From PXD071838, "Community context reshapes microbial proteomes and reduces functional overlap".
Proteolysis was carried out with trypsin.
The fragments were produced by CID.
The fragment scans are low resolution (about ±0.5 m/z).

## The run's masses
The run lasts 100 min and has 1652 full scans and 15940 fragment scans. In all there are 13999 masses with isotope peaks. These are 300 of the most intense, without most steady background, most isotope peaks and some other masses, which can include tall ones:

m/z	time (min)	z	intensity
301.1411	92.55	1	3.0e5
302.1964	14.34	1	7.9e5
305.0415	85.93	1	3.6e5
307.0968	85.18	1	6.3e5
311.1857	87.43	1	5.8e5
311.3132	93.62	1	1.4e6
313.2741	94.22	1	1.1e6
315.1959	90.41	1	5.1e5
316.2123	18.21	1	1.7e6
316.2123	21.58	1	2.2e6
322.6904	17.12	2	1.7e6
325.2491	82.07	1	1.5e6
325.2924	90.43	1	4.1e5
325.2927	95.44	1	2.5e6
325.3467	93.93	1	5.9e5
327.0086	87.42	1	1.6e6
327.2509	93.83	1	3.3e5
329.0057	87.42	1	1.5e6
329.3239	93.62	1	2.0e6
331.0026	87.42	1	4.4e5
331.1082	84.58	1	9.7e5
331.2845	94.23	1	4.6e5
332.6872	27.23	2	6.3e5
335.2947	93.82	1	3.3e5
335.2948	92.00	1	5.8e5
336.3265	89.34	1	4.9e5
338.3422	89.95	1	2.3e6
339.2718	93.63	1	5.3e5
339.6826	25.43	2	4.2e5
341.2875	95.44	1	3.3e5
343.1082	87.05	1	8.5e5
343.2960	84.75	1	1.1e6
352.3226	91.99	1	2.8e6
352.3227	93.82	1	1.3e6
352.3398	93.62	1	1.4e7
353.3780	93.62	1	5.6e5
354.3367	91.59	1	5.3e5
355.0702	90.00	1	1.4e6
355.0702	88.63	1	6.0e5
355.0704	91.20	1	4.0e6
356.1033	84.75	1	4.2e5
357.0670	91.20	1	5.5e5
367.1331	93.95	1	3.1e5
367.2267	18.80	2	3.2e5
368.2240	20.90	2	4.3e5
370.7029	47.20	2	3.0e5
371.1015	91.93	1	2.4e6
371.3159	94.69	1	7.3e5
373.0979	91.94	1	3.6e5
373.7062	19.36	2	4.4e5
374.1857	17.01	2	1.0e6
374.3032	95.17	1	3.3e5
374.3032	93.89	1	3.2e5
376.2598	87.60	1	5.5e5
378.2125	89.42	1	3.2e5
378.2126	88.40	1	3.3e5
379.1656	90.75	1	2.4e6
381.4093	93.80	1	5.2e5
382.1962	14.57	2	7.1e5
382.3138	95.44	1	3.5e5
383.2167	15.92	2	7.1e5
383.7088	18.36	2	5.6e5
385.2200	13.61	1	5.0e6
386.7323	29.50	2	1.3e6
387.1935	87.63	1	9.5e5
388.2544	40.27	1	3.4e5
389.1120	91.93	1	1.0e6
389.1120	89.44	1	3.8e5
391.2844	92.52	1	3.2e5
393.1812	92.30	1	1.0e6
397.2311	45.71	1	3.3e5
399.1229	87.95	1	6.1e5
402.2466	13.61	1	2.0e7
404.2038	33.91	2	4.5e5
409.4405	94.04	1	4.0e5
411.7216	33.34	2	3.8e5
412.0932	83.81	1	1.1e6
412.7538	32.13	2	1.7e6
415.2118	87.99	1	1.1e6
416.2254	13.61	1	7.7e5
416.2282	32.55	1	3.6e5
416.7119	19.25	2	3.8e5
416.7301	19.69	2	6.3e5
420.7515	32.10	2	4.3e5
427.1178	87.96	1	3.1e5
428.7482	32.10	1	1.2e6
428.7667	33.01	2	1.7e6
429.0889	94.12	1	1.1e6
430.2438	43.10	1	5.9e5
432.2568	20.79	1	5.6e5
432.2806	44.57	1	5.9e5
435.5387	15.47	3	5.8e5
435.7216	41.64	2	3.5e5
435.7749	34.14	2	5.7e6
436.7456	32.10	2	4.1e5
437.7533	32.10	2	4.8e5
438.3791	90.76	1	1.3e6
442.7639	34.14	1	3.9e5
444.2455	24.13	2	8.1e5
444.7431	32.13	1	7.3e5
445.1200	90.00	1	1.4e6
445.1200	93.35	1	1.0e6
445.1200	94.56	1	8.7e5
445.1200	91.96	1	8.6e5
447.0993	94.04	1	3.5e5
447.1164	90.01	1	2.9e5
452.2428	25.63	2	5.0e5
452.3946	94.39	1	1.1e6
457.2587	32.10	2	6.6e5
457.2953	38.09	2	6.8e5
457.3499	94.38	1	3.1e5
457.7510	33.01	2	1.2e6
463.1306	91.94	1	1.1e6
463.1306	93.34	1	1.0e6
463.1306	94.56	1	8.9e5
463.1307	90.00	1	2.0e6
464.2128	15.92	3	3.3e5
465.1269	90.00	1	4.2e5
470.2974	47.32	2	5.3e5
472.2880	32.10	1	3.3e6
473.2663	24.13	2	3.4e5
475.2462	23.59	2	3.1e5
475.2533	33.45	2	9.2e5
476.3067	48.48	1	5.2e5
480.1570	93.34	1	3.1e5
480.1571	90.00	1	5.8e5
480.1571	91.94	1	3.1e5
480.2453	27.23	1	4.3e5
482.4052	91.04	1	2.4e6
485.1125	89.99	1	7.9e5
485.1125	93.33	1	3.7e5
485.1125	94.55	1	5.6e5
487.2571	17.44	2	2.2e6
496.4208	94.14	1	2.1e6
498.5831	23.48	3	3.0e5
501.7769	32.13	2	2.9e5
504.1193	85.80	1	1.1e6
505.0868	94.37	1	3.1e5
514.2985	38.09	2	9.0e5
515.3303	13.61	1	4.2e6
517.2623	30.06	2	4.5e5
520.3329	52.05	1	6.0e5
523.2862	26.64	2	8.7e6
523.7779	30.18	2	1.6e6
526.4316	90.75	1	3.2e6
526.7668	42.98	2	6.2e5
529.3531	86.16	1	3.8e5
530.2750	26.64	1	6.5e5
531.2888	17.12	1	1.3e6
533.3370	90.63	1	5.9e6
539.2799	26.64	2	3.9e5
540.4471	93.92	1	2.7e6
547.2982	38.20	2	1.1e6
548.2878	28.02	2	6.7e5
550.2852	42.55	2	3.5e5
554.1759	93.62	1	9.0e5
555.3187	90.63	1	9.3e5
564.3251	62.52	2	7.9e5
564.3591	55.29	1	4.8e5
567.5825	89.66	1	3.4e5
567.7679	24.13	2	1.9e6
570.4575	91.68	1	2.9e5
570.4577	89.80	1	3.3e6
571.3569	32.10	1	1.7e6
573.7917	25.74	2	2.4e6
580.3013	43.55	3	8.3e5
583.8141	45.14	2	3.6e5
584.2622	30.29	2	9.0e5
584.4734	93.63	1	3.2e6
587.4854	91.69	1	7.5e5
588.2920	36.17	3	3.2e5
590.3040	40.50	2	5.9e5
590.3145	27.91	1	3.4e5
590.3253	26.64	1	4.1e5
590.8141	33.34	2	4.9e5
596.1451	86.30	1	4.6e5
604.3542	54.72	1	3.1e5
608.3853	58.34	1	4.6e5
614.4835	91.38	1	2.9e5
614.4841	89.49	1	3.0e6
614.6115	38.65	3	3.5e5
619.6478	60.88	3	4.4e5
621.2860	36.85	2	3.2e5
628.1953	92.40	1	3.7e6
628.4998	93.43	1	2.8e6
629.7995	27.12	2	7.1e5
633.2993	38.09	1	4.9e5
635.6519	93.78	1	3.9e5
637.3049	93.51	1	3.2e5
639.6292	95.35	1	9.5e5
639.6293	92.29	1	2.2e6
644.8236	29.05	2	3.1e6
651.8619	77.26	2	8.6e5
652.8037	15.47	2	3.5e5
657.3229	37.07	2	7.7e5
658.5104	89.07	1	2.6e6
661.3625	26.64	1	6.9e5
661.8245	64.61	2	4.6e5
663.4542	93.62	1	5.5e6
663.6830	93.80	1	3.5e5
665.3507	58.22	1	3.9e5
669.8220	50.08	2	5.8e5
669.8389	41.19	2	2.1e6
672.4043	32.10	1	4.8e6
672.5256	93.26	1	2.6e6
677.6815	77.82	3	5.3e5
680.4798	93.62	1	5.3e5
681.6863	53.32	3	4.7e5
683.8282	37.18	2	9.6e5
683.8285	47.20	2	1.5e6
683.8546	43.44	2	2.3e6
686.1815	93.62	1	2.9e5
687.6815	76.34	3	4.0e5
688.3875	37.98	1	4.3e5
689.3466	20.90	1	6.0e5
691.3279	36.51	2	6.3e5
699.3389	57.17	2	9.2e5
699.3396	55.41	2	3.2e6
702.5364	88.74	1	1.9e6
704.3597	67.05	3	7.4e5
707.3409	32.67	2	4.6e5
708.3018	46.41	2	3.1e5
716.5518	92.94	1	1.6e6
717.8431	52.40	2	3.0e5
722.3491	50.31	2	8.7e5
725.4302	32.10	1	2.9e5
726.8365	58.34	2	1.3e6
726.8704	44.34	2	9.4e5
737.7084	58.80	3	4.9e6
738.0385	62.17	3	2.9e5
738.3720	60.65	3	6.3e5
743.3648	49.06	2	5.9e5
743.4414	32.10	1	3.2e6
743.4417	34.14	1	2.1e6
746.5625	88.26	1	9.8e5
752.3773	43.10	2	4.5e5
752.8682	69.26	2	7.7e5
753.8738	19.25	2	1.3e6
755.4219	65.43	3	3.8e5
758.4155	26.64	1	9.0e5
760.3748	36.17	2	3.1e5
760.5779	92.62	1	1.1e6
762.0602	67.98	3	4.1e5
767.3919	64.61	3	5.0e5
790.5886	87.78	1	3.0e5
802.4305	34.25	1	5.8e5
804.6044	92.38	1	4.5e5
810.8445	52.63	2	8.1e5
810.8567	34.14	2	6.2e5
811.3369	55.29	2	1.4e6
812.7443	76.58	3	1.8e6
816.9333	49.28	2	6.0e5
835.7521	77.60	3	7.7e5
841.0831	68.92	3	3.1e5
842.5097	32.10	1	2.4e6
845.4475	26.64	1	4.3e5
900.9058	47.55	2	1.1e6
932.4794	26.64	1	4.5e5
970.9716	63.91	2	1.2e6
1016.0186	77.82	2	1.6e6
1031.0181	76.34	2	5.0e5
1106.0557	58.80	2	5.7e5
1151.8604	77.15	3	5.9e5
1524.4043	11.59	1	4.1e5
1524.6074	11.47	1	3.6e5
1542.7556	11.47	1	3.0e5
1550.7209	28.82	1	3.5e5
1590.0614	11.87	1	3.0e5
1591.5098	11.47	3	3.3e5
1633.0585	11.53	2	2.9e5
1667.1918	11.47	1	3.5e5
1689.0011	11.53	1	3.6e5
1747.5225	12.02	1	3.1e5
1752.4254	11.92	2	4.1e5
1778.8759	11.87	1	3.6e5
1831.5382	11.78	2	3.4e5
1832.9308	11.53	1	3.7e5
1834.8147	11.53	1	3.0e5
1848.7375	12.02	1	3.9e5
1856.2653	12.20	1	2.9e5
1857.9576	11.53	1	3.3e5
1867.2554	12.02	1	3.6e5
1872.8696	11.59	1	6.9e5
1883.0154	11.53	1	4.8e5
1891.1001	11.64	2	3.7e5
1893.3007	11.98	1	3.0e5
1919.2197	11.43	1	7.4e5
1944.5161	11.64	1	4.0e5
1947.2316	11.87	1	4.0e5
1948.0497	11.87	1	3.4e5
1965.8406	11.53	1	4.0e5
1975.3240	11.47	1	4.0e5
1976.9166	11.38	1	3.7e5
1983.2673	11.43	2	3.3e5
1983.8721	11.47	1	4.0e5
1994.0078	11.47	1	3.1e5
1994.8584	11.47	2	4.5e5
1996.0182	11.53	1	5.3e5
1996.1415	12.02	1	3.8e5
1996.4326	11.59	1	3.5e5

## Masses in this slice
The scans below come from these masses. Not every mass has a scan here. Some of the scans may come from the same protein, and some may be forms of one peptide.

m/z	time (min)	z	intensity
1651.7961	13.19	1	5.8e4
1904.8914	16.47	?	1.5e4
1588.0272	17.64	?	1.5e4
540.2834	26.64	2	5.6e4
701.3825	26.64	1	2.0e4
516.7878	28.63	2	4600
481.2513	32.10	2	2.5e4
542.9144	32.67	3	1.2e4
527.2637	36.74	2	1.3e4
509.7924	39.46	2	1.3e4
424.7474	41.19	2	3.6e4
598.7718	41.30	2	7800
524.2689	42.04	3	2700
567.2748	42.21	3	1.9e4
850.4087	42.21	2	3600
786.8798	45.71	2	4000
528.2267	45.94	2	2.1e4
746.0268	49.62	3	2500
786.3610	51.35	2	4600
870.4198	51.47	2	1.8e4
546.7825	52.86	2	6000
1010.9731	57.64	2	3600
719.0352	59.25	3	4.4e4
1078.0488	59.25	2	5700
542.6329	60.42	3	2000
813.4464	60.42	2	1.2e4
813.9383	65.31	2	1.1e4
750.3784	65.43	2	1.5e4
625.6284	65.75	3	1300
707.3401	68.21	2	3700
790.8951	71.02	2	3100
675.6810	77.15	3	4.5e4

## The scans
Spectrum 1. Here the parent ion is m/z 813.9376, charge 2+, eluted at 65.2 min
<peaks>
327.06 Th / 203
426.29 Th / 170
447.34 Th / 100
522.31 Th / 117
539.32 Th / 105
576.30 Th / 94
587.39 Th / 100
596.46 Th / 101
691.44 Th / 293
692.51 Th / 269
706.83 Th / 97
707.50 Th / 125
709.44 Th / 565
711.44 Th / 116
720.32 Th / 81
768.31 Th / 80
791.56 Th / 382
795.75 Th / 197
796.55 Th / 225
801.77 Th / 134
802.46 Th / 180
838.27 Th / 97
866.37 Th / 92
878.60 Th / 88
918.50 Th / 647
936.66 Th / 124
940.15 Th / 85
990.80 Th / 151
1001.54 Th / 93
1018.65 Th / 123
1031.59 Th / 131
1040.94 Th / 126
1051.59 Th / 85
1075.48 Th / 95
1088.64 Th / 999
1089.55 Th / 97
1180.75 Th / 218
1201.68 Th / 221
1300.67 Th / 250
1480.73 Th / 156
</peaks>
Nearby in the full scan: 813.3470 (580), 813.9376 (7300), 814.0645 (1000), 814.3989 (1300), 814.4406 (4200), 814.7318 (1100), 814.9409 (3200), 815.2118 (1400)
Peptide candidates:
- NVIVLGLVQDEN[+0.9840]GQK [75%]
- NVIVLGLVQDENGQ[+0.9840]K [20%]
From: Isoleucine--tRNA ligase (ileS, A0A1M6B3W7, Butyrivibrio fibrisolvens)
Explained peaks (best match):
y_4 447.34
y_5 576.30
y_6 691.44
y_8 918.50
y_9 1031.59
y_10 1088.64
y_11 1201.68
y_12 1300.67
y_13 2+ 707.50
b_3 327.06
b_4 426.29
b_5 539.32
b_6 596.46
b_7 709.44
b_9 936.66
b_10 1051.59
b_11 1180.75
b_14 1480.73
y_7-NH3 802.46
b_5-NH3 522.31
b_8-NH3 791.56
y_10 isotope 1089.55

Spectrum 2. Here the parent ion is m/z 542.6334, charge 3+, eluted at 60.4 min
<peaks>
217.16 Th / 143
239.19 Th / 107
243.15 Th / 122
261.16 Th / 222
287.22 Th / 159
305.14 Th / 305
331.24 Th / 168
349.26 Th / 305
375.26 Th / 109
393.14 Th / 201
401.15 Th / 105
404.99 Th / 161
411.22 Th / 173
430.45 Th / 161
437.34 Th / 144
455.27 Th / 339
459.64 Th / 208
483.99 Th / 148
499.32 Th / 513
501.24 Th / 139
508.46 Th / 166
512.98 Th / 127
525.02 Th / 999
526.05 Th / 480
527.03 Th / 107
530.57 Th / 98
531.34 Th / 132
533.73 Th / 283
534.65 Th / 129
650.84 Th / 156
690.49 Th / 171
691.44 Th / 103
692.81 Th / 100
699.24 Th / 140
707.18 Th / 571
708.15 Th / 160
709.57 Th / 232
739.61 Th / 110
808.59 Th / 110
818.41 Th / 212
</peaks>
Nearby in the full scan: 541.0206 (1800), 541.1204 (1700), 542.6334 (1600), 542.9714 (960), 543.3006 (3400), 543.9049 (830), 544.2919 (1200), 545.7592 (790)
Peptide candidates:
- NVIVLGLVQDENGQK [90%]
From: Isoleucine--tRNA ligase (ileS, A0A1M6B3W7, Butyrivibrio fibrisolvens)
Explained peaks:
y_6 690.49
y_7 818.41
y_8 2+ 459.64
y_12 2+ 650.84
y_13 2+ 707.18
b_7 709.57
b_8 808.59
b_8 2+ 404.99

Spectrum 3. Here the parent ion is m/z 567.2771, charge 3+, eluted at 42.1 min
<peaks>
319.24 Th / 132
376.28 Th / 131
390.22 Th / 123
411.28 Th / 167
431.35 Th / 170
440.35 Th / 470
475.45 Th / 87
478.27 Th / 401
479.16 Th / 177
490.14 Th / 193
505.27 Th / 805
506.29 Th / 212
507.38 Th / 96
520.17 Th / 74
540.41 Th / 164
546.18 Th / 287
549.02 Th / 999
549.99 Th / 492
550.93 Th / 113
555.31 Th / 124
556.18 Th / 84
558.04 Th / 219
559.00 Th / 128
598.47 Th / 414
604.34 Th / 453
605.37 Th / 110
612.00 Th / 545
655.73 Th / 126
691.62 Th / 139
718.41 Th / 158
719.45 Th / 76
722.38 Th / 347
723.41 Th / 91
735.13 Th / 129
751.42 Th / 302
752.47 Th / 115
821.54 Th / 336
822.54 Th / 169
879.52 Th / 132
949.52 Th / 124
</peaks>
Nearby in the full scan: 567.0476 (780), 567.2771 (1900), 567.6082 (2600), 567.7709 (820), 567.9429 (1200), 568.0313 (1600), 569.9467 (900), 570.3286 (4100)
Peptide candidates:
- KYDAPFVQM[+15.9949]VDASGR [99%]
From: Isoleucine--tRNA ligase (ileS, A0A1M6B3W7, Butyrivibrio fibrisolvens)
Explained peaks:
y_3 319.24
y_4 390.22
y_5 505.27
y_6 604.34
y_7 751.42
y_7 2+ 376.28
y_8 879.52
y_8 2+ 440.35
y_11 2+ 612.00
b_4 478.27
b_6 722.38
b_7 821.54
b_7 2+ 411.28
b_8 949.52
b_8 2+ 475.45
b_9 2+ 549.02
b_10 2+ 598.47
b_11 2+ 655.73
b_12 2+ 691.62
b_13 2+ 735.13
y_8-H2O 2+ 431.35
b_4 isotope 479.16
y_5 isotope 506.29
y_6 isotope 605.37
b_6 isotope 723.41
y_7 isotope 752.47
b_7 isotope 822.54

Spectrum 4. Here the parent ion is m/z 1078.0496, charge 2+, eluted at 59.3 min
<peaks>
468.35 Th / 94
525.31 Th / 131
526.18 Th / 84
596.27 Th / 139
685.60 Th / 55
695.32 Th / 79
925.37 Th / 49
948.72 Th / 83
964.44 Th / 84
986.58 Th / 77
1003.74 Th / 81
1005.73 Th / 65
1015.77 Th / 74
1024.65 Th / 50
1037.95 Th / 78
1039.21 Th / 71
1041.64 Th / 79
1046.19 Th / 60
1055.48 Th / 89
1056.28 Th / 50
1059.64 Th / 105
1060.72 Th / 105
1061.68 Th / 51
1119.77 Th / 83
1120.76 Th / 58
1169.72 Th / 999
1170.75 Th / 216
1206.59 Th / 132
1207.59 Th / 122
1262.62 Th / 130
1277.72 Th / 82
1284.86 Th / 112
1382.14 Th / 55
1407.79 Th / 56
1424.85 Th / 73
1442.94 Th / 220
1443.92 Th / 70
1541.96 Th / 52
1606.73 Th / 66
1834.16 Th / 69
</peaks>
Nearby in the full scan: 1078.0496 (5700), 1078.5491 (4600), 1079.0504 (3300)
Peptide candidates:
- EVEQGAVSADPEVLKDLAER [90%]
From: Isoleucine--tRNA ligase (ileS, A0A1M6B3W7, Butyrivibrio fibrisolvens)
Explained peaks:
y_10 1169.72
y_11 1284.86
y_13 1442.94
y_14 1541.96
y_18 2+ 964.44
b_10 986.58
b_4-H2O 468.35
b_5-H2O 525.31
b_6-H2O 596.27
b_14-NH3 1407.79
b_18-H2O 1834.16
a_7 685.60
y_10 isotope 1170.75
y_13 isotope 1443.92

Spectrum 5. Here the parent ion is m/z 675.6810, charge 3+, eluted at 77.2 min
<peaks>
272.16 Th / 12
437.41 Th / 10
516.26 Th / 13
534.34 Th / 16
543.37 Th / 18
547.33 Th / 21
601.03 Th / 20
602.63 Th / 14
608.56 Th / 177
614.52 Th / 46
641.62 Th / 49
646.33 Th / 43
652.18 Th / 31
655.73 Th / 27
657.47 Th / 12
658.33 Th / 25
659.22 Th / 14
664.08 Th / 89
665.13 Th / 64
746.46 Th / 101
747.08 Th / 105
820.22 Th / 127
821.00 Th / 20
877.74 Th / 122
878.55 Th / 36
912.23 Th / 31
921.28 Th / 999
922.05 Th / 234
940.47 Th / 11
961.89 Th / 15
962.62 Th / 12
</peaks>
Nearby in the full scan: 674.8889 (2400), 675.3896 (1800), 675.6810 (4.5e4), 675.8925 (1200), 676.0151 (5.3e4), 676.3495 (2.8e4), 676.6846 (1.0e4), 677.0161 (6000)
Peptide candidates:
- ALSDFYQDIVRDELNVK [99%]
From: Isoleucine--tRNA ligase (ileS, A0A1M6B3W7, Butyrivibrio fibrisolvens)
Explained peaks:
y_10 2+ 601.03
y_12 2+ 746.46
y_13 2+ 820.22
y_13 3+ 547.33
y_14 2+ 877.74
y_15 2+ 921.28
y_15 3+ 614.52
y_16 3+ 652.18
b_8 940.47
y_15-H2O 3+ 608.56

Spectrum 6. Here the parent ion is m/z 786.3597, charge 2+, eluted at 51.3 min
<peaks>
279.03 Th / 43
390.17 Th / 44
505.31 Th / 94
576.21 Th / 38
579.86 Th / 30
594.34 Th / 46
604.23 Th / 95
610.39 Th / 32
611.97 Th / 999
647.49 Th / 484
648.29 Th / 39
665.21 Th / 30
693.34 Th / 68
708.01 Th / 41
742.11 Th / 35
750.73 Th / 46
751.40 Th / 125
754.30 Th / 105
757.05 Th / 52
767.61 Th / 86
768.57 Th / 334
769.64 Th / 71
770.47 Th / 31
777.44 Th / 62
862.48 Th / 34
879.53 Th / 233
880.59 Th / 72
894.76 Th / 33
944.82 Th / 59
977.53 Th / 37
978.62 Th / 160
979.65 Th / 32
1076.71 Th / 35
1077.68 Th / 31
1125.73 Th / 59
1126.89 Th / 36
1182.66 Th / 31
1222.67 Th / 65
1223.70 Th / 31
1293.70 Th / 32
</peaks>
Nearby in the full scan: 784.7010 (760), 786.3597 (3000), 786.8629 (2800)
Against scan 3, the neutral mass is about 128.10 Da lighter. Recurring here: that scan's y_4, y_5, y_6, y_7, y_8 and y_11 2+. Shifted by that mass: that scan's b_6 to 594.34 (b_5 here), b_7 to 693.34 (b_6 here).
Peptide candidates:
- YDAPFVQM[+15.9949]VDASGR [99%]
From: Isoleucine--tRNA ligase (ileS, A0A1M6B3W7, Butyrivibrio fibrisolvens)
Explained peaks:
y_4 390.17
y_5 505.31
y_6 604.23
y_7 751.40
y_8 879.53
y_9 978.62
y_10 1125.73
y_11 1222.67
y_11 2+ 611.97
y_12 1293.70
y_12 2+ 647.49
b_2 279.03
b_5 594.34
b_6 693.34
b_10 1182.66
y_8-NH3 862.48
b_5-H2O 576.21
prec-H2O 2+ 777.44
y_8 isotope 880.59
y_9 isotope 979.65
y_10 isotope 1126.89
y_11 isotope 1223.70

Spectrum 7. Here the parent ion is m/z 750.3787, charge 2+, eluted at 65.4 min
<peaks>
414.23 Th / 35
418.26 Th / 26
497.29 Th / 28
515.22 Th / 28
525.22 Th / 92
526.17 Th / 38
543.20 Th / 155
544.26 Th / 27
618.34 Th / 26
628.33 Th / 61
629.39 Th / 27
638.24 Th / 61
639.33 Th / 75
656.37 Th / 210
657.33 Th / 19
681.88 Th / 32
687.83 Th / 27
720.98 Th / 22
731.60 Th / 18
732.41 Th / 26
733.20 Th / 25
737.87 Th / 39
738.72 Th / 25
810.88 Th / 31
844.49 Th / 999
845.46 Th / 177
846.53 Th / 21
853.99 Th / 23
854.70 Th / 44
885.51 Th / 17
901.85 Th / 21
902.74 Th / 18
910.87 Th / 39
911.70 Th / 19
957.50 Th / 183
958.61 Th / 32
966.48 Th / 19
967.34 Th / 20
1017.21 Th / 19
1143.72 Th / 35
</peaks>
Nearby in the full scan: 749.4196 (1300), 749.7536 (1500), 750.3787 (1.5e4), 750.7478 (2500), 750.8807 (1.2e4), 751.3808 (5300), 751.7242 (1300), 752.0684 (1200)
Peptide candidates:
- EINWIPESIGEGR [99%]
From: Isoleucine--tRNA ligase (ileS, A0A1M6B3W7, Butyrivibrio fibrisolvens)
Explained peaks:
y_4 418.26
y_6 618.34
y_8 844.49
y_9 957.50
y_10 1143.72
b_4 543.20
b_5 656.37
b_4-H2O 525.22
b_5-NH3 639.33
a_4 515.22
a_5 628.33
b_4 isotope 544.26
b_5 isotope 657.33
y_8 isotope 845.46
y_9 isotope 958.61

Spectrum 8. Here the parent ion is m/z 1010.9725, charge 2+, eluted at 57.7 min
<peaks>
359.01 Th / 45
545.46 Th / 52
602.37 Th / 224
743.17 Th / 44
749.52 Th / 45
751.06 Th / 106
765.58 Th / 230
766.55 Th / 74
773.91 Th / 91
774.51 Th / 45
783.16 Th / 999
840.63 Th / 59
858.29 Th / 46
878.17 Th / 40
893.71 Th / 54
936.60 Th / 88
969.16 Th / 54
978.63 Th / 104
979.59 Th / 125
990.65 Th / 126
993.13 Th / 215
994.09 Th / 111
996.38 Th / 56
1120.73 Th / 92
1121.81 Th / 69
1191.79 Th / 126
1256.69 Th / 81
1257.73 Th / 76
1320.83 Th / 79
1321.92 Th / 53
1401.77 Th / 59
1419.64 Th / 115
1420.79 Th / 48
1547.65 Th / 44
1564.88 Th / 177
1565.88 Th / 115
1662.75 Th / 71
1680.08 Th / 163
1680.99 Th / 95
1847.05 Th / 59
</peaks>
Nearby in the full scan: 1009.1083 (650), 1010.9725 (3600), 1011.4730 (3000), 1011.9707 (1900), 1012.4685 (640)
Peptide candidates:
- GNAVDPM[+15.9949]EALNQYGADAIR [99%]
From: Isoleucine--tRNA ligase (ileS, A0A1M6B3W7, Butyrivibrio fibrisolvens)
Explained peaks:
y_5 545.46
y_6 602.37
y_7 765.58
y_8 893.71
y_10 1120.73
y_11 1191.79
y_12 1320.83
y_14 1564.88
y_14 2+ 783.16
y_15 1680.08
y_15 2+ 840.63
b_12 1256.69
b_13 1419.64
b_16 1662.75
b_18 1847.05
y_9-NH3 990.65
y_14-H2O 2+ 773.91
b_13-H2O 1401.77
y_7 isotope 766.55
y_10 isotope 1121.81
b_12 isotope 1257.73
y_12 isotope 1321.92
b_13 isotope 1420.79
y_14 isotope 1565.88
y_15 isotope 1680.99

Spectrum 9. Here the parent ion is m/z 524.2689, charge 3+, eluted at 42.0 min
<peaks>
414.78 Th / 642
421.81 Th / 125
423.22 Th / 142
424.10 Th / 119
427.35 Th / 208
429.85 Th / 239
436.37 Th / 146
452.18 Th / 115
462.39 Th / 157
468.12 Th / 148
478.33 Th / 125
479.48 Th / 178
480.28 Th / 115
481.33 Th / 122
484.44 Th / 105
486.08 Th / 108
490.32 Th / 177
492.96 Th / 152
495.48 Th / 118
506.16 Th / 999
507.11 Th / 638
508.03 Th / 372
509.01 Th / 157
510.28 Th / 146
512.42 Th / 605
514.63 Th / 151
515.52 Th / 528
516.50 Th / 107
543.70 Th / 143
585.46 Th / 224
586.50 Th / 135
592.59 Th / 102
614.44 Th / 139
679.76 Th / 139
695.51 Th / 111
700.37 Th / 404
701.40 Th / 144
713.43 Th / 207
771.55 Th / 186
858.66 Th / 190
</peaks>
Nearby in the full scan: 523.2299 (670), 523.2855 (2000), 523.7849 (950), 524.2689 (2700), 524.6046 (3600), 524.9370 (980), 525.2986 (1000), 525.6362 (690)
Compared with scan 4, the neutral mass is about 584.30 Da lighter. Moved by the same mass: scan 4's y_10 to 585.46 (y_5 here), y_11 to 700.37 (y_6 here), y_13 to 858.66 (y_8 here).
Peptide candidates:
- EVEQGAVSADPEVLK [99%]
From: Isoleucine--tRNA ligase (ileS, A0A1M6B3W7, Butyrivibrio fibrisolvens)
Explained peaks:
y_5 585.46
y_6 700.37
y_7 771.55
y_8 858.66
y_8 2+ 429.85
y_9 2+ 479.48
y_11 2+ 543.70
b_6 614.44
b_7 713.43
b_9 2+ 436.37
y_6 isotope 701.40

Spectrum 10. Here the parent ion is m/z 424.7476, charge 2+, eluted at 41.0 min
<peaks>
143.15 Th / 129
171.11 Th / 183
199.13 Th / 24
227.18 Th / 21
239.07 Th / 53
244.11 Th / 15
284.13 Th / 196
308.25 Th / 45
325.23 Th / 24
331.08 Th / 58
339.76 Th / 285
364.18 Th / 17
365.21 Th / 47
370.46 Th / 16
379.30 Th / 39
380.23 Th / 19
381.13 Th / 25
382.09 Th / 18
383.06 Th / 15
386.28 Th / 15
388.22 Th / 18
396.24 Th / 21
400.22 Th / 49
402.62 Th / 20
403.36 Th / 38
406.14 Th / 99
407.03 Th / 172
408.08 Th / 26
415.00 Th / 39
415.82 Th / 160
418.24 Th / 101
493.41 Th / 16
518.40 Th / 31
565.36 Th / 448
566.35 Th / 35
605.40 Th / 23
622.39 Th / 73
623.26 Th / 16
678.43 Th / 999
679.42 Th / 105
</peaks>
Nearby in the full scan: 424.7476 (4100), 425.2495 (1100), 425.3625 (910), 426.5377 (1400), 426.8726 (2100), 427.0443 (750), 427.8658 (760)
Peptide candidates:
- GILFSSPK [99%]
From: Isoleucine--tRNA ligase (ileS, A0A1M6B3W7, Butyrivibrio fibrisolvens)
Explained peaks:
y_3 331.08
y_4 418.24
y_5 565.36
y_6 678.43
y_6 2+ 339.76
y_7 2+ 396.24
b_2 171.11
b_3 284.13
b_5 518.40
b_6 605.40
y_2-NH3 227.18
y_4-H2O 400.22
a_2 143.15
a_4 403.36
prec-H2O 2+ 415.82
y_5 isotope 566.35
y_6 isotope 679.42

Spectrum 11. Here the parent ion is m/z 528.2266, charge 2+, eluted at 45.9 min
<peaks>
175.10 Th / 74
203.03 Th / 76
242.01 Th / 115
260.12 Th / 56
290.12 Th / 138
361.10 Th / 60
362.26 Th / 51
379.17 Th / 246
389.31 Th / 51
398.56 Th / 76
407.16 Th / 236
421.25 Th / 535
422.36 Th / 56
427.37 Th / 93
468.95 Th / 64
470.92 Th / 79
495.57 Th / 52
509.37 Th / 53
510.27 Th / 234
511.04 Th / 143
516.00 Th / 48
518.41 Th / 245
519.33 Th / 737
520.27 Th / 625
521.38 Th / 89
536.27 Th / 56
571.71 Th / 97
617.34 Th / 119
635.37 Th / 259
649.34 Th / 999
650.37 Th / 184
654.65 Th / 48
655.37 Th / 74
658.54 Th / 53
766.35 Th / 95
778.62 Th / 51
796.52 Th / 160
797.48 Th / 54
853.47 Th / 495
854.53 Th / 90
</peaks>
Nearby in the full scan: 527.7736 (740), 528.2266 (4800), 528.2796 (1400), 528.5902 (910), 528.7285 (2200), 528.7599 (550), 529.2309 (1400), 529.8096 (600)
Peptide candidates:
- DSGFEVMDR [99%]
From: Isoleucine--tRNA ligase (ileS, A0A1M6B3W7, Butyrivibrio fibrisolvens)
Explained peaks:
y_2 290.12
y_3 421.25
y_4 520.27
y_5 649.34
y_6 796.52
y_7 853.47
y_7 2+ 427.37
y_8 2+ 470.92
b_2 203.03
b_3 260.12
b_4 407.16
b_5 536.27
b_6 635.37
b_7 766.35
b_3-H2O 242.01
b_4-H2O 389.31
b_6-H2O 617.34
a_4 379.17
prec-H2O 2+ 519.33
y_3 isotope 422.36
y_4 isotope 521.38
y_5 isotope 650.37
y_6 isotope 797.48
y_7 isotope 854.53

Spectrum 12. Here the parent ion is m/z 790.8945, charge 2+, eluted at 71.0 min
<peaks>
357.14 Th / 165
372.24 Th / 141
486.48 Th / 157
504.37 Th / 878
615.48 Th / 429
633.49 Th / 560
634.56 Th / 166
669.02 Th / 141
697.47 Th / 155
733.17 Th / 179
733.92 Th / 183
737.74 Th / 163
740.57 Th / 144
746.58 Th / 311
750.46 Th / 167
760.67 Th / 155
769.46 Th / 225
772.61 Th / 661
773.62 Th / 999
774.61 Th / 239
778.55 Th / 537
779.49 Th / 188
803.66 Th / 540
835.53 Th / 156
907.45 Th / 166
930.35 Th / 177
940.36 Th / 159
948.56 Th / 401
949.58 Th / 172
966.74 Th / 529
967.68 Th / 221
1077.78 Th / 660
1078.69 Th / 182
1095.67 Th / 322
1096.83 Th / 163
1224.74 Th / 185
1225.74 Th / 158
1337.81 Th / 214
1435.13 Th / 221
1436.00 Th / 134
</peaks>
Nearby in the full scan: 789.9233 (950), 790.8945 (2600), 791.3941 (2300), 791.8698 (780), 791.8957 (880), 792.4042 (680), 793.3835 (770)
Peptide candidates:
- DQIEEYGIEPFIK [99%]
From: Isoleucine--tRNA ligase (ileS, A0A1M6B3W7, Butyrivibrio fibrisolvens)
Explained peaks:
y_4 504.37
y_5 633.49
y_6 746.58
y_7 803.66
y_8 966.74
y_9 1095.67
y_10 1224.74
y_11 1337.81
b_3 357.14
b_5 615.48
b_6 778.55
b_7 835.53
b_8 948.56
b_9 1077.78
a_6 750.46
b_4 or y_4-H2O 486.48
y_5 isotope 634.56
b_6 isotope 779.49
b_8 isotope 949.58
y_8 isotope 967.68
b_9 isotope 1078.69
y_9 isotope 1096.83
y_10 isotope 1225.74

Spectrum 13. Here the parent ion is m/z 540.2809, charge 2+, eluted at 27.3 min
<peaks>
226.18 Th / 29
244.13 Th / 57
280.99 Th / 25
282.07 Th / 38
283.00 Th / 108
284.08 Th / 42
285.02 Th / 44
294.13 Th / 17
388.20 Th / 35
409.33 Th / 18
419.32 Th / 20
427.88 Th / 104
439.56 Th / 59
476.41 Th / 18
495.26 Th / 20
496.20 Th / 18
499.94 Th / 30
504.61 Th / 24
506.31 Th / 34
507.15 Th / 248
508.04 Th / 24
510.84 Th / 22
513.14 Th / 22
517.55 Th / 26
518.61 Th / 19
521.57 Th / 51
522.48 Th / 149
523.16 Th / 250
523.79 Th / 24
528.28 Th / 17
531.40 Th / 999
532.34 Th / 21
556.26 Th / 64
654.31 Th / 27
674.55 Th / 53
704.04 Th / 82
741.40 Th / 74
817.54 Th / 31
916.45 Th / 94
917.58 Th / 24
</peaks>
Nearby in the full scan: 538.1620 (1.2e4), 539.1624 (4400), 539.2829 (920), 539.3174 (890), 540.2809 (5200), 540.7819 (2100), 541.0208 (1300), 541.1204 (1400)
Peptide candidates:
- QPLGQM[+15.9949]YVK [98%]
From: Isoleucine--tRNA ligase (ileS, A0A1M6B3W7, Butyrivibrio fibrisolvens)
Explained peaks:
y_3 409.33
y_4 556.26
y_6 741.40
y_7 2+ 427.88
b_2 226.18
b_5-H2O 506.31
b_5-NH3 507.15
b_6-NH3 654.31
b_8-NH3 916.45
prec-H2O 2+ 531.40
b_5-NH3 isotope 508.04
b_8-NH3 isotope 917.58

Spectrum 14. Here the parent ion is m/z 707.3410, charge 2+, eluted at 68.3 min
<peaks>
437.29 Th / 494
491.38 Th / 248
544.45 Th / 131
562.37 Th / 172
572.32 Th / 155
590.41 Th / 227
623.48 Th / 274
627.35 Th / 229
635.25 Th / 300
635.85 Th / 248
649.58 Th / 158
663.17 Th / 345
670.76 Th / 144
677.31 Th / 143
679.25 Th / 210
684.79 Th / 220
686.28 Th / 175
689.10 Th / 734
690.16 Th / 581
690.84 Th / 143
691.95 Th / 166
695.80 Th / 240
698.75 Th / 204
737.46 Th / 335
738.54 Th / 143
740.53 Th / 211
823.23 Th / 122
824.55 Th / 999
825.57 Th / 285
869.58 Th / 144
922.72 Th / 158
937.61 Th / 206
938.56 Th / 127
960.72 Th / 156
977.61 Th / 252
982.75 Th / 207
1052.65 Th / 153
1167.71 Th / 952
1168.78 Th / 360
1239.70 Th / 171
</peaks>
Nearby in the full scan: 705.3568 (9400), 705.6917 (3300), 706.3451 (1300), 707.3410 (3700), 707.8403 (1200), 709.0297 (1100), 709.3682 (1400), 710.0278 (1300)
Peptide candidates:
- FVDDLSNWYVR [99%]
From: Isoleucine--tRNA ligase (ileS, A0A1M6B3W7, Butyrivibrio fibrisolvens)
Explained peaks:
y_3 437.29
y_4 623.48
y_5 737.46
y_6 824.55
y_7 937.61
y_8 1052.65
y_9 1167.71
b_5 590.41
b_6 677.31
b_8 977.61
b_10 1239.70
b_5-H2O 572.32
a_5 562.37
prec-H2O 2+ 698.75
y_5 isotope 738.54
y_6 isotope 825.57
y_7 isotope 938.56
y_9 isotope 1168.78

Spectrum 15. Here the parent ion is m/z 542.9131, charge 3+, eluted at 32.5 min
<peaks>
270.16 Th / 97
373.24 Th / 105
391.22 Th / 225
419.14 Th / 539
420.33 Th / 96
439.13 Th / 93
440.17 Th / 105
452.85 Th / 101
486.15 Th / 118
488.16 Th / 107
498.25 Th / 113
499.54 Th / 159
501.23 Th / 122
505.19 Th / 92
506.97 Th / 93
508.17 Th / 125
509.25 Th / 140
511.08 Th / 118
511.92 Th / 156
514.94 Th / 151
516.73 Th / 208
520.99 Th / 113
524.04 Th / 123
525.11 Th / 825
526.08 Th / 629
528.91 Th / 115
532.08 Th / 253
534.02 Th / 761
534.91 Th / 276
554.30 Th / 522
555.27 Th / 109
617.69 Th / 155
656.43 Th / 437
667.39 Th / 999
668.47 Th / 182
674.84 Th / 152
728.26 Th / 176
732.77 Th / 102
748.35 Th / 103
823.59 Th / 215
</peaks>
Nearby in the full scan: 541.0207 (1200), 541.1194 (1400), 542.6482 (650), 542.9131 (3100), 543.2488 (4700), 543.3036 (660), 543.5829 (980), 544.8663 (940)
Peptide candidates: none found

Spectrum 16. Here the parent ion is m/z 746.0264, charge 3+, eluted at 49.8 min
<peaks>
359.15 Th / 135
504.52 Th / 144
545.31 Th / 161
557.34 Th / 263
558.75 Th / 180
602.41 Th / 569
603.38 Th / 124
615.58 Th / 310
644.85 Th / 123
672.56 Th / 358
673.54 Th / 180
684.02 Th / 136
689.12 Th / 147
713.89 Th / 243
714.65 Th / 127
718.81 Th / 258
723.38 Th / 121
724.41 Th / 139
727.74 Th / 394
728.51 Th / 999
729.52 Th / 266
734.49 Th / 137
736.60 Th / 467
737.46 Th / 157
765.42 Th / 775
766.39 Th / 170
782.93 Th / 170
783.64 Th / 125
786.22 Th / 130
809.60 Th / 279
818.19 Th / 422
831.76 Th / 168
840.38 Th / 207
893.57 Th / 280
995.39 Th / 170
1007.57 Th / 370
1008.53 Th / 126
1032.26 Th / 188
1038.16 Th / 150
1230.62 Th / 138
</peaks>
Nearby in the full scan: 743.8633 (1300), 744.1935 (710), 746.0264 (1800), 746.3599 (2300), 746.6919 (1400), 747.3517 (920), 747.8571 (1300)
Against scan 8, the neutral mass is about 215.13 Da heavier. Recurring here: that scan's y_5, y_6, y_7, y_8, y_14 2+ and y_15 2+.
Peptide candidates:
- SKGNAVDPM[+15.9949]EALNQYGADAIR [99%]
From: Isoleucine--tRNA ligase (ileS, A0A1M6B3W7, Butyrivibrio fibrisolvens)
Explained peaks:
y_5 545.31
y_6 602.41
y_7 765.42
y_8 893.57
y_9 1007.57
y_9 2+ 504.52
y_13 2+ 734.49
y_14 2+ 782.93
y_15 2+ 840.38
b_6 557.34
b_11 2+ 558.75
b_12 2+ 615.58
b_13 2+ 672.56
b_14 2+ 736.60
b_15 2+ 818.19
y_6 isotope 603.38
y_7 isotope 766.39
y_9 isotope 1008.53

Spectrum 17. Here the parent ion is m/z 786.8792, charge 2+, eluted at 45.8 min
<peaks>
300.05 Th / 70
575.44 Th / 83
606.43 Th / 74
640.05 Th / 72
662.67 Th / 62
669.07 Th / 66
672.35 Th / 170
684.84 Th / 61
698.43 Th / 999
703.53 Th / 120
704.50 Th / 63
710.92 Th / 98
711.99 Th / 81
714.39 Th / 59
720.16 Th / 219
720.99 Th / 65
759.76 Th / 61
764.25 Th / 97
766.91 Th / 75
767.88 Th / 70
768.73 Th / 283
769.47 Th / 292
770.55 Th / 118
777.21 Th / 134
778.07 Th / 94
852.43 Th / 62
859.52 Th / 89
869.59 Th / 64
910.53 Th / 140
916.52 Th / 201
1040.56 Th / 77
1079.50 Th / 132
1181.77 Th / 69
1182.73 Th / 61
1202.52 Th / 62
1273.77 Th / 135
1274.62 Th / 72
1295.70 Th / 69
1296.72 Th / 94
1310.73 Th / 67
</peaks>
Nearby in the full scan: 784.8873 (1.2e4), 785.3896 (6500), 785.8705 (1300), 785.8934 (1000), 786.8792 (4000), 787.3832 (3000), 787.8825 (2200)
Peptide candidates:
- WLATGGKPVGDVEED [99%]
From: Peptide chain release factor 2 (prfB, A0A1M5ZRB0, Butyrivibrio fibrisolvens)
Explained peaks:
y_5 606.43
y_8 859.52
y_12 1202.52
y_13 1273.77
b_7 714.39
b_9 910.53
b_12 1181.77
b_13 1310.73
b_12 isotope 1182.73
y_13 isotope 1274.62

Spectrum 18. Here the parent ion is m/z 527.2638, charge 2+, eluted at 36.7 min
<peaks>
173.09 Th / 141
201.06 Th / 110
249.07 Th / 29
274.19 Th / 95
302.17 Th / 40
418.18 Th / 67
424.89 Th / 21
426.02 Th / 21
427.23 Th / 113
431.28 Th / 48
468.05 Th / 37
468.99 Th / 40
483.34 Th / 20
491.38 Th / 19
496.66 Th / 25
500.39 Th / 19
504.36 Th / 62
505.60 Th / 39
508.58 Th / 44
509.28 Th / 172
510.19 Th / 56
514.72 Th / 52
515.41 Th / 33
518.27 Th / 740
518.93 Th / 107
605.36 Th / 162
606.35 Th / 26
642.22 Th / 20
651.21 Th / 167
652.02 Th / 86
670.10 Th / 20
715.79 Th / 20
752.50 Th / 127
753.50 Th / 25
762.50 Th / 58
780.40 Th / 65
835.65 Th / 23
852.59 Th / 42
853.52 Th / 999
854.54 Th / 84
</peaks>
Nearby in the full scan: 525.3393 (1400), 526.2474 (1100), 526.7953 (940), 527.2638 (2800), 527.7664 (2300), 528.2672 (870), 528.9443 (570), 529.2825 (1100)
Peptide candidates:
- TVTFTDDVR [99%]
From: Isoleucine--tRNA ligase (ileS, A0A1M6B3W7, Butyrivibrio fibrisolvens)
Explained peaks:
y_4 504.36
y_5 605.36
y_6 752.50
y_7 853.52
y_7 2+ 427.23
b_2 201.06
b_3 302.17
b_7 780.40
b_4-H2O 431.28
b_7-H2O 762.50
a_2 173.09
y_2 or a_3 274.19
prec-H2O 2+ 518.27
y_5 isotope 606.35
y_6 isotope 753.50
y_7 isotope 854.54

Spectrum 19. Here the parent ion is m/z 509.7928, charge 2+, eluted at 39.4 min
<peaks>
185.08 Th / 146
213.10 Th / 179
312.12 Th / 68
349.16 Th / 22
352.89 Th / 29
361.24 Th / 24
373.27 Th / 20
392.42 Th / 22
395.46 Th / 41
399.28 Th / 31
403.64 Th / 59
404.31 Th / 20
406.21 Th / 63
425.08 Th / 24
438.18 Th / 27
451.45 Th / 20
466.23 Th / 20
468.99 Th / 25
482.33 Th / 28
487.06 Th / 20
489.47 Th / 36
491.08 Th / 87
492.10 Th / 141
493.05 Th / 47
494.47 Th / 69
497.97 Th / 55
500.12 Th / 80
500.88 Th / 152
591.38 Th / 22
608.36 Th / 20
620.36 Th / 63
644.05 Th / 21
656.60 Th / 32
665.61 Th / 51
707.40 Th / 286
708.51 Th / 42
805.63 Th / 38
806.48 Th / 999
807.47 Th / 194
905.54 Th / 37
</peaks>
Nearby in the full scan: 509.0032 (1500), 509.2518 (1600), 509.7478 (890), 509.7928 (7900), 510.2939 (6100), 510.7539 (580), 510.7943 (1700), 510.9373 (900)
Peptide candidates:
- IVVSLTGSDK [99%]
From: Isoleucine--tRNA ligase (ileS, A0A1M6B3W7, Butyrivibrio fibrisolvens)
Explained peaks:
y_3 349.16
y_4 406.21
y_6 620.36
y_7 707.40
y_8 806.48
y_9 905.54
b_2 213.10
b_3 312.12
b_4 399.28
b_5-H2O 494.47
a_2 185.08
prec-H2O 2+ 500.88
y_7 isotope 708.51
y_8 isotope 807.47

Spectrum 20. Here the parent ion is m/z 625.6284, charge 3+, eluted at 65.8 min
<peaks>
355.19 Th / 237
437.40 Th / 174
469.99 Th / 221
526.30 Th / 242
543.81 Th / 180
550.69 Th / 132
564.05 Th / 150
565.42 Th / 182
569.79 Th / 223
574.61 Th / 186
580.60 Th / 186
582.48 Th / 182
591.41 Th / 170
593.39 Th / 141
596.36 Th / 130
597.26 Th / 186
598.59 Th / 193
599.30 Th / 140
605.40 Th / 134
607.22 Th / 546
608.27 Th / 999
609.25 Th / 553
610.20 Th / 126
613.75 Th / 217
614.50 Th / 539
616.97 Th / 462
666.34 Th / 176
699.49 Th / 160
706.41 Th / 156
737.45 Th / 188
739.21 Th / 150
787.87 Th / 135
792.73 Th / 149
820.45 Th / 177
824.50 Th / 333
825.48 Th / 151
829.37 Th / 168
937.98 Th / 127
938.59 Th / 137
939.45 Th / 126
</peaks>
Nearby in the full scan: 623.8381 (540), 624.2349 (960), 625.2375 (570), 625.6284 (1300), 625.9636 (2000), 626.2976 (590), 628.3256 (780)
Against scan 14, the neutral mass is about 461.20 Da heavier. The peaks in common include that scan's y_3, y_5 and y_6.
Peptide candidates:
- AM[+15.9949]DKFVDDLSNWYVR [90%]
From: Isoleucine--tRNA ligase (ileS, A0A1M6B3W7, Butyrivibrio fibrisolvens)
Explained peaks:
y_3 437.40
y_5 737.45
y_6 824.50
y_13 2+ 829.37
b_8 938.59
b_9 2+ 526.30
b_10 2+ 569.79
y_4-H2O 605.40
b_5-H2O 591.41
y_6 isotope 825.48

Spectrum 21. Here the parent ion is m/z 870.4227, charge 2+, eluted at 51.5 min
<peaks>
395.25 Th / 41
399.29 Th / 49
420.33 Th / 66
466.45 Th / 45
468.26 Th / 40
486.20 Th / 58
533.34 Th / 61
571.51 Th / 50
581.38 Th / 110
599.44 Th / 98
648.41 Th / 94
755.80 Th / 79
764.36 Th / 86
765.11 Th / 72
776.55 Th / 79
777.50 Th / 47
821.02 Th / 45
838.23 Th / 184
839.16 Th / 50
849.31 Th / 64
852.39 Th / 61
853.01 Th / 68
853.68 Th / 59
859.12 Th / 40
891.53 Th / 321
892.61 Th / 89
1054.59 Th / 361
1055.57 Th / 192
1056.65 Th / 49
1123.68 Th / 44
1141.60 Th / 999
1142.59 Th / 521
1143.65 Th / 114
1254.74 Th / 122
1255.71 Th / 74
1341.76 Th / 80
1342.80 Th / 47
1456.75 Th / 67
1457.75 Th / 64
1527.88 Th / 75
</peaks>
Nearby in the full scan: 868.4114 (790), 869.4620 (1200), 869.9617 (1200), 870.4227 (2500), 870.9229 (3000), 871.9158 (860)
Peptide candidates:
- VLADSISYDQDLDSAK [99%]
From: Isoleucine--tRNA ligase (ileS, A0A1M6B3W7, Butyrivibrio fibrisolvens)
Explained peaks:
y_4 420.33
y_5 533.34
y_6 648.41
y_7 776.55
y_8 891.53
y_9 1054.59
y_10 1141.60
y_11 1254.74
y_12 1341.76
y_13 1456.75
y_14 1527.88
y_14 2+ 764.36
y_15 2+ 821.02
b_4 399.29
b_6 599.44
y_10-H2O 1123.68
b_5-H2O 468.26
b_6-H2O 581.38
y_7 isotope 777.50
y_8 isotope 892.61
y_9 isotope 1055.57
y_10 isotope 1142.59
y_11 isotope 1255.71
y_12 isotope 1342.80
y_13 isotope 1457.75

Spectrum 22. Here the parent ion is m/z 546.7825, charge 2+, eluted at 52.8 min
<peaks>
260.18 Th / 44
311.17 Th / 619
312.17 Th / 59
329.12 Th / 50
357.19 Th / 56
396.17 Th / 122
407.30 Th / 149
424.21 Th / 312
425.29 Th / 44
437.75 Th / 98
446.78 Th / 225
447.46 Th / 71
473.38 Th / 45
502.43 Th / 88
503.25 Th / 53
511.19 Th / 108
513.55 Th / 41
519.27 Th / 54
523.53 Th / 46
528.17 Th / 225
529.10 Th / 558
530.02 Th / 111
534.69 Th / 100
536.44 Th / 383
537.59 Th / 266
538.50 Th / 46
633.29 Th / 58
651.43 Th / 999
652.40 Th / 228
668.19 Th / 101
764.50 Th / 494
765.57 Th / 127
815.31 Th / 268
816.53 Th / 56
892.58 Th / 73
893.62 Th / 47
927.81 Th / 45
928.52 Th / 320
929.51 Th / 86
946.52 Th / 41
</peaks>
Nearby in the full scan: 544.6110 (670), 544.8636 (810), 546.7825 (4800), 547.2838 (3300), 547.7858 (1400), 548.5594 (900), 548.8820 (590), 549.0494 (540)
Peptide candidates:
- EAQLDEFIK [99%]
From: ABC-type bacteriocin/lantibiotic exporter, contains an N-terminal double-glycine peptidase domain (SAMN02745229_01321, A0A1M5XTT3, Butyrivibrio fibrisolvens)
Explained peaks:
y_3 407.30
y_4 536.44
y_5 651.43
y_6 764.50
y_7 892.58
y_7 2+ 446.78
b_3 329.12
y_4-NH3 519.27
y_8-H2O 2+ 473.38
b_3-H2O 311.17
b_4-H2O 424.21
b_8-H2O 928.52
y_5 isotope 652.40
y_6 isotope 765.57
y_7 isotope 893.62

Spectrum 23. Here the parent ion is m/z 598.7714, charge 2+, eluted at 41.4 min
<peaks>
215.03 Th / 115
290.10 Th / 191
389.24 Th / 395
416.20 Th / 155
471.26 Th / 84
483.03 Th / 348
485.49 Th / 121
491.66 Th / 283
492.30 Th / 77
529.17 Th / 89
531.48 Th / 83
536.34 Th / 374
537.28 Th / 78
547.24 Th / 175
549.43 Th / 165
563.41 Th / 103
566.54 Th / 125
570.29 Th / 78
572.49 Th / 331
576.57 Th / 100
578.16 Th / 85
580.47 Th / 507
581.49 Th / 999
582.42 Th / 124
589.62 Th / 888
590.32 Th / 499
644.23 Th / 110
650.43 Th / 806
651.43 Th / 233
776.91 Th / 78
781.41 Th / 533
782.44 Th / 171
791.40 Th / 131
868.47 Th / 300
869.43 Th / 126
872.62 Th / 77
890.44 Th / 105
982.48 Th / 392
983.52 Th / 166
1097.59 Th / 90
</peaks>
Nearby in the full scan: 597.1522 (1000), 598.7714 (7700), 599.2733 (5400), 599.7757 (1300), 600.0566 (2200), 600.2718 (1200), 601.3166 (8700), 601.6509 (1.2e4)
Peptide candidates:
- VDNSMNFVDR [99%]
From: Isoleucine--tRNA ligase (ileS, A0A1M6B3W7, Butyrivibrio fibrisolvens)
Explained peaks:
y_2 290.10
y_3 389.24
y_4 536.34
y_5 650.43
y_6 781.41
y_7 868.47
y_8 982.48
y_9 1097.59
y_9 2+ 549.43
b_2 215.03
b_4 416.20
b_5 547.24
b_5-H2O 529.17
b_6-NH3 644.23
b_7-NH3 791.40
b_8-NH3 890.44
prec-H2O 2+ 589.62
y_4 isotope 537.28
y_5 isotope 651.43
y_6 isotope 782.44
y_7 isotope 869.43
y_8 isotope 983.52

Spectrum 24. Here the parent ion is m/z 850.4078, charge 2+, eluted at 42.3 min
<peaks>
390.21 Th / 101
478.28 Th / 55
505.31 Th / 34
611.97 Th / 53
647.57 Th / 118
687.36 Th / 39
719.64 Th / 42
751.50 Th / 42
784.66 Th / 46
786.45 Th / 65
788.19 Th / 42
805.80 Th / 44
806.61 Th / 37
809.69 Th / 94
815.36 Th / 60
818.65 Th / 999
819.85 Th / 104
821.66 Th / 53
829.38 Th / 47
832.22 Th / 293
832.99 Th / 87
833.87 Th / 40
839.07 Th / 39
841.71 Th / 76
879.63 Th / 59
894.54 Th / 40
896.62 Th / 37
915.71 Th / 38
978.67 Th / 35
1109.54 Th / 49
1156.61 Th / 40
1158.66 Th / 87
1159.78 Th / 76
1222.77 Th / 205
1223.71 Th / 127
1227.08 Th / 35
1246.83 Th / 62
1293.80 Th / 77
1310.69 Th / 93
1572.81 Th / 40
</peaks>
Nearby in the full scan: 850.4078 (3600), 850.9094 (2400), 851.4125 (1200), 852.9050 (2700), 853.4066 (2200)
Same neutral mass as scan 3, in a different charge state and at about the same time. Shared peaks include scan 3's b_4, b_7, y_5, y_7, y_8 and y_11 2+.
Peptide candidates:
- KYDAPFVQM[+15.9949]VDASGR [99%]
From: Isoleucine--tRNA ligase (ileS, A0A1M6B3W7, Butyrivibrio fibrisolvens)
Explained peaks:
y_5 505.31
y_7 751.50
y_8 879.63
y_9 978.67
y_11 1222.77
y_11 2+ 611.97
y_12 2+ 647.57
y_14 2+ 786.45
b_4 478.28
b_7 821.66
b_11 1310.69
y_4 or b_3-NH3 390.21
prec-H2O 2+ 841.71
y_11 isotope 1223.71

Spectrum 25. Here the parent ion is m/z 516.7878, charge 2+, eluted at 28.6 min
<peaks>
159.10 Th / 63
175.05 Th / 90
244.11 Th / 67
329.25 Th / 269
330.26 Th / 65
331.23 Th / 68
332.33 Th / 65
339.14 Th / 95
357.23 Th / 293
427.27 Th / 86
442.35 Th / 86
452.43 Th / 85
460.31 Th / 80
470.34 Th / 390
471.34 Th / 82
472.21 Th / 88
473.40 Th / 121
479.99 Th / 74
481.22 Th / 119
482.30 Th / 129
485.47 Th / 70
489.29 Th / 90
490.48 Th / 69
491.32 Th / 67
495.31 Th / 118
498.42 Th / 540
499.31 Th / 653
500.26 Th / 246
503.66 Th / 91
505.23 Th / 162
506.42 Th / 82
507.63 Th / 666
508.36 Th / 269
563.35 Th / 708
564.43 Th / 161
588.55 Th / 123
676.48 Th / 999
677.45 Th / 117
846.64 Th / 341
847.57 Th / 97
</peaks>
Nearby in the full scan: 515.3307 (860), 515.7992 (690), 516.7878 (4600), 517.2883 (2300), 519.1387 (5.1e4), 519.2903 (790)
Peptide candidates:
- SVGIIGSSGAGK [99%]
From: ABC-type bacteriocin/lantibiotic exporter, contains an N-terminal double-glycine peptidase domain (SAMN02745229_01321, A0A1M5XTT3, Butyrivibrio fibrisolvens)
Explained peaks:
y_7 563.35
y_8 676.48
y_10 846.64
y_11 2+ 473.40
b_3 244.11
b_4 357.23
b_5 470.34
y_6-NH3 489.29
b_5-H2O 452.43
a_2 159.10
a_4 329.25
a_5 442.35
b_4-H2O or y_8 2+ 339.14
prec-H2O 2+ 507.63
b_5 isotope 471.34
y_7 isotope 564.43
y_8 isotope 677.45
y_10 isotope 847.57

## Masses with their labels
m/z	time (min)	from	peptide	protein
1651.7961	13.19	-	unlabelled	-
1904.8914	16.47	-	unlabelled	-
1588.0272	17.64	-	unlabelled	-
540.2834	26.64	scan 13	QPLGQM[+15.9949]YVK	ileS
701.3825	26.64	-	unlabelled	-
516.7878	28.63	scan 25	SVGIIGSSGAGK	ABC-type bacteriocin/lantibiotic exporter, contains an N-terminal double-glycine peptidase domain (A0A1M5XTT3)
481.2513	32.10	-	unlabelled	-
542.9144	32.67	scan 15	unlabelled	-
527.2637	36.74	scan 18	TVTFTDDVR	ileS
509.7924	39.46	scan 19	IVVSLTGSDK	ileS
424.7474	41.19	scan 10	GILFSSPK	ileS
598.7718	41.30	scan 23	VDNSMNFVDR	ileS
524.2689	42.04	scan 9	EVEQGAVSADPEVLK	ileS
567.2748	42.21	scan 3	KYDAPFVQM[+15.9949]VDASGR	ileS
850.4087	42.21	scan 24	KYDAPFVQM[+15.9949]VDASGR	ileS
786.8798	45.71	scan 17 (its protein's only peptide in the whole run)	WLATGGKPVGDVEED	prfB (rests on one peptide)
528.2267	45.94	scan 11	DSGFEVMDR	ileS
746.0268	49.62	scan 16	SKGNAVDPM[+15.9949]EALNQYGADAIR	ileS
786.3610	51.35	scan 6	YDAPFVQM[+15.9949]VDASGR	ileS
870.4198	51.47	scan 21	VLADSISYDQDLDSAK	ileS
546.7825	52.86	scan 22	EAQLDEFIK	ABC-type bacteriocin/lantibiotic exporter, contains an N-terminal double-glycine peptidase domain (A0A1M5XTT3)
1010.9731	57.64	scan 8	GNAVDPM[+15.9949]EALNQYGADAIR	ileS
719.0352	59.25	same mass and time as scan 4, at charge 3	EVEQGAVSADPEVLKDLAER	ileS
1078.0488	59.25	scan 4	EVEQGAVSADPEVLKDLAER	ileS
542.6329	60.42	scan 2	NVIVLGLVQDENGQK	ileS
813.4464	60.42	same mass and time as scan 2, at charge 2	NVIVLGLVQDENGQK	ileS
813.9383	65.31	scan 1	NVIVLGLVQDEN[+0.9840]GQK (site uncertain)	ileS
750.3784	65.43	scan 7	EINWIPESIGEGR	ileS
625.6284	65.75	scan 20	AM[+15.9949]DKFVDDLSNWYVR	ileS
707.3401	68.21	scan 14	FVDDLSNWYVR	ileS
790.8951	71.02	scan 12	DQIEEYGIEPFIK	ileS
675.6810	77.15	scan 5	ALSDFYQDIVRDELNVK	ileS

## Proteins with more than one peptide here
- Scans 1, 2, 3, 4, 5, 6, 7, 8, 9, 10, 11, 12, 13, 14, 16, 18, 19, 20, 21, 23 and 24: 19 peptides of Isoleucine--tRNA ligase (ileS, A0A1M6B3W7, Butyrivibrio fibrisolvens). These scans cover residues 5-14, 106-118, 350-364, 383-410, 450-462, 607-621, 625-645, 737-751, 855-863, 871-896, 1008-1026 and 1042-1057 of its 1073 residues.
- Scans 22 and 25: 2 peptides of ABC-type bacteriocin/lantibiotic exporter, contains an N-terminal double-glycine peptidase domain (SAMN02745229_01321, A0A1M5XTT3, Butyrivibrio fibrisolvens). These scans cover residues 413-424 and 498-506 of its 610 residues.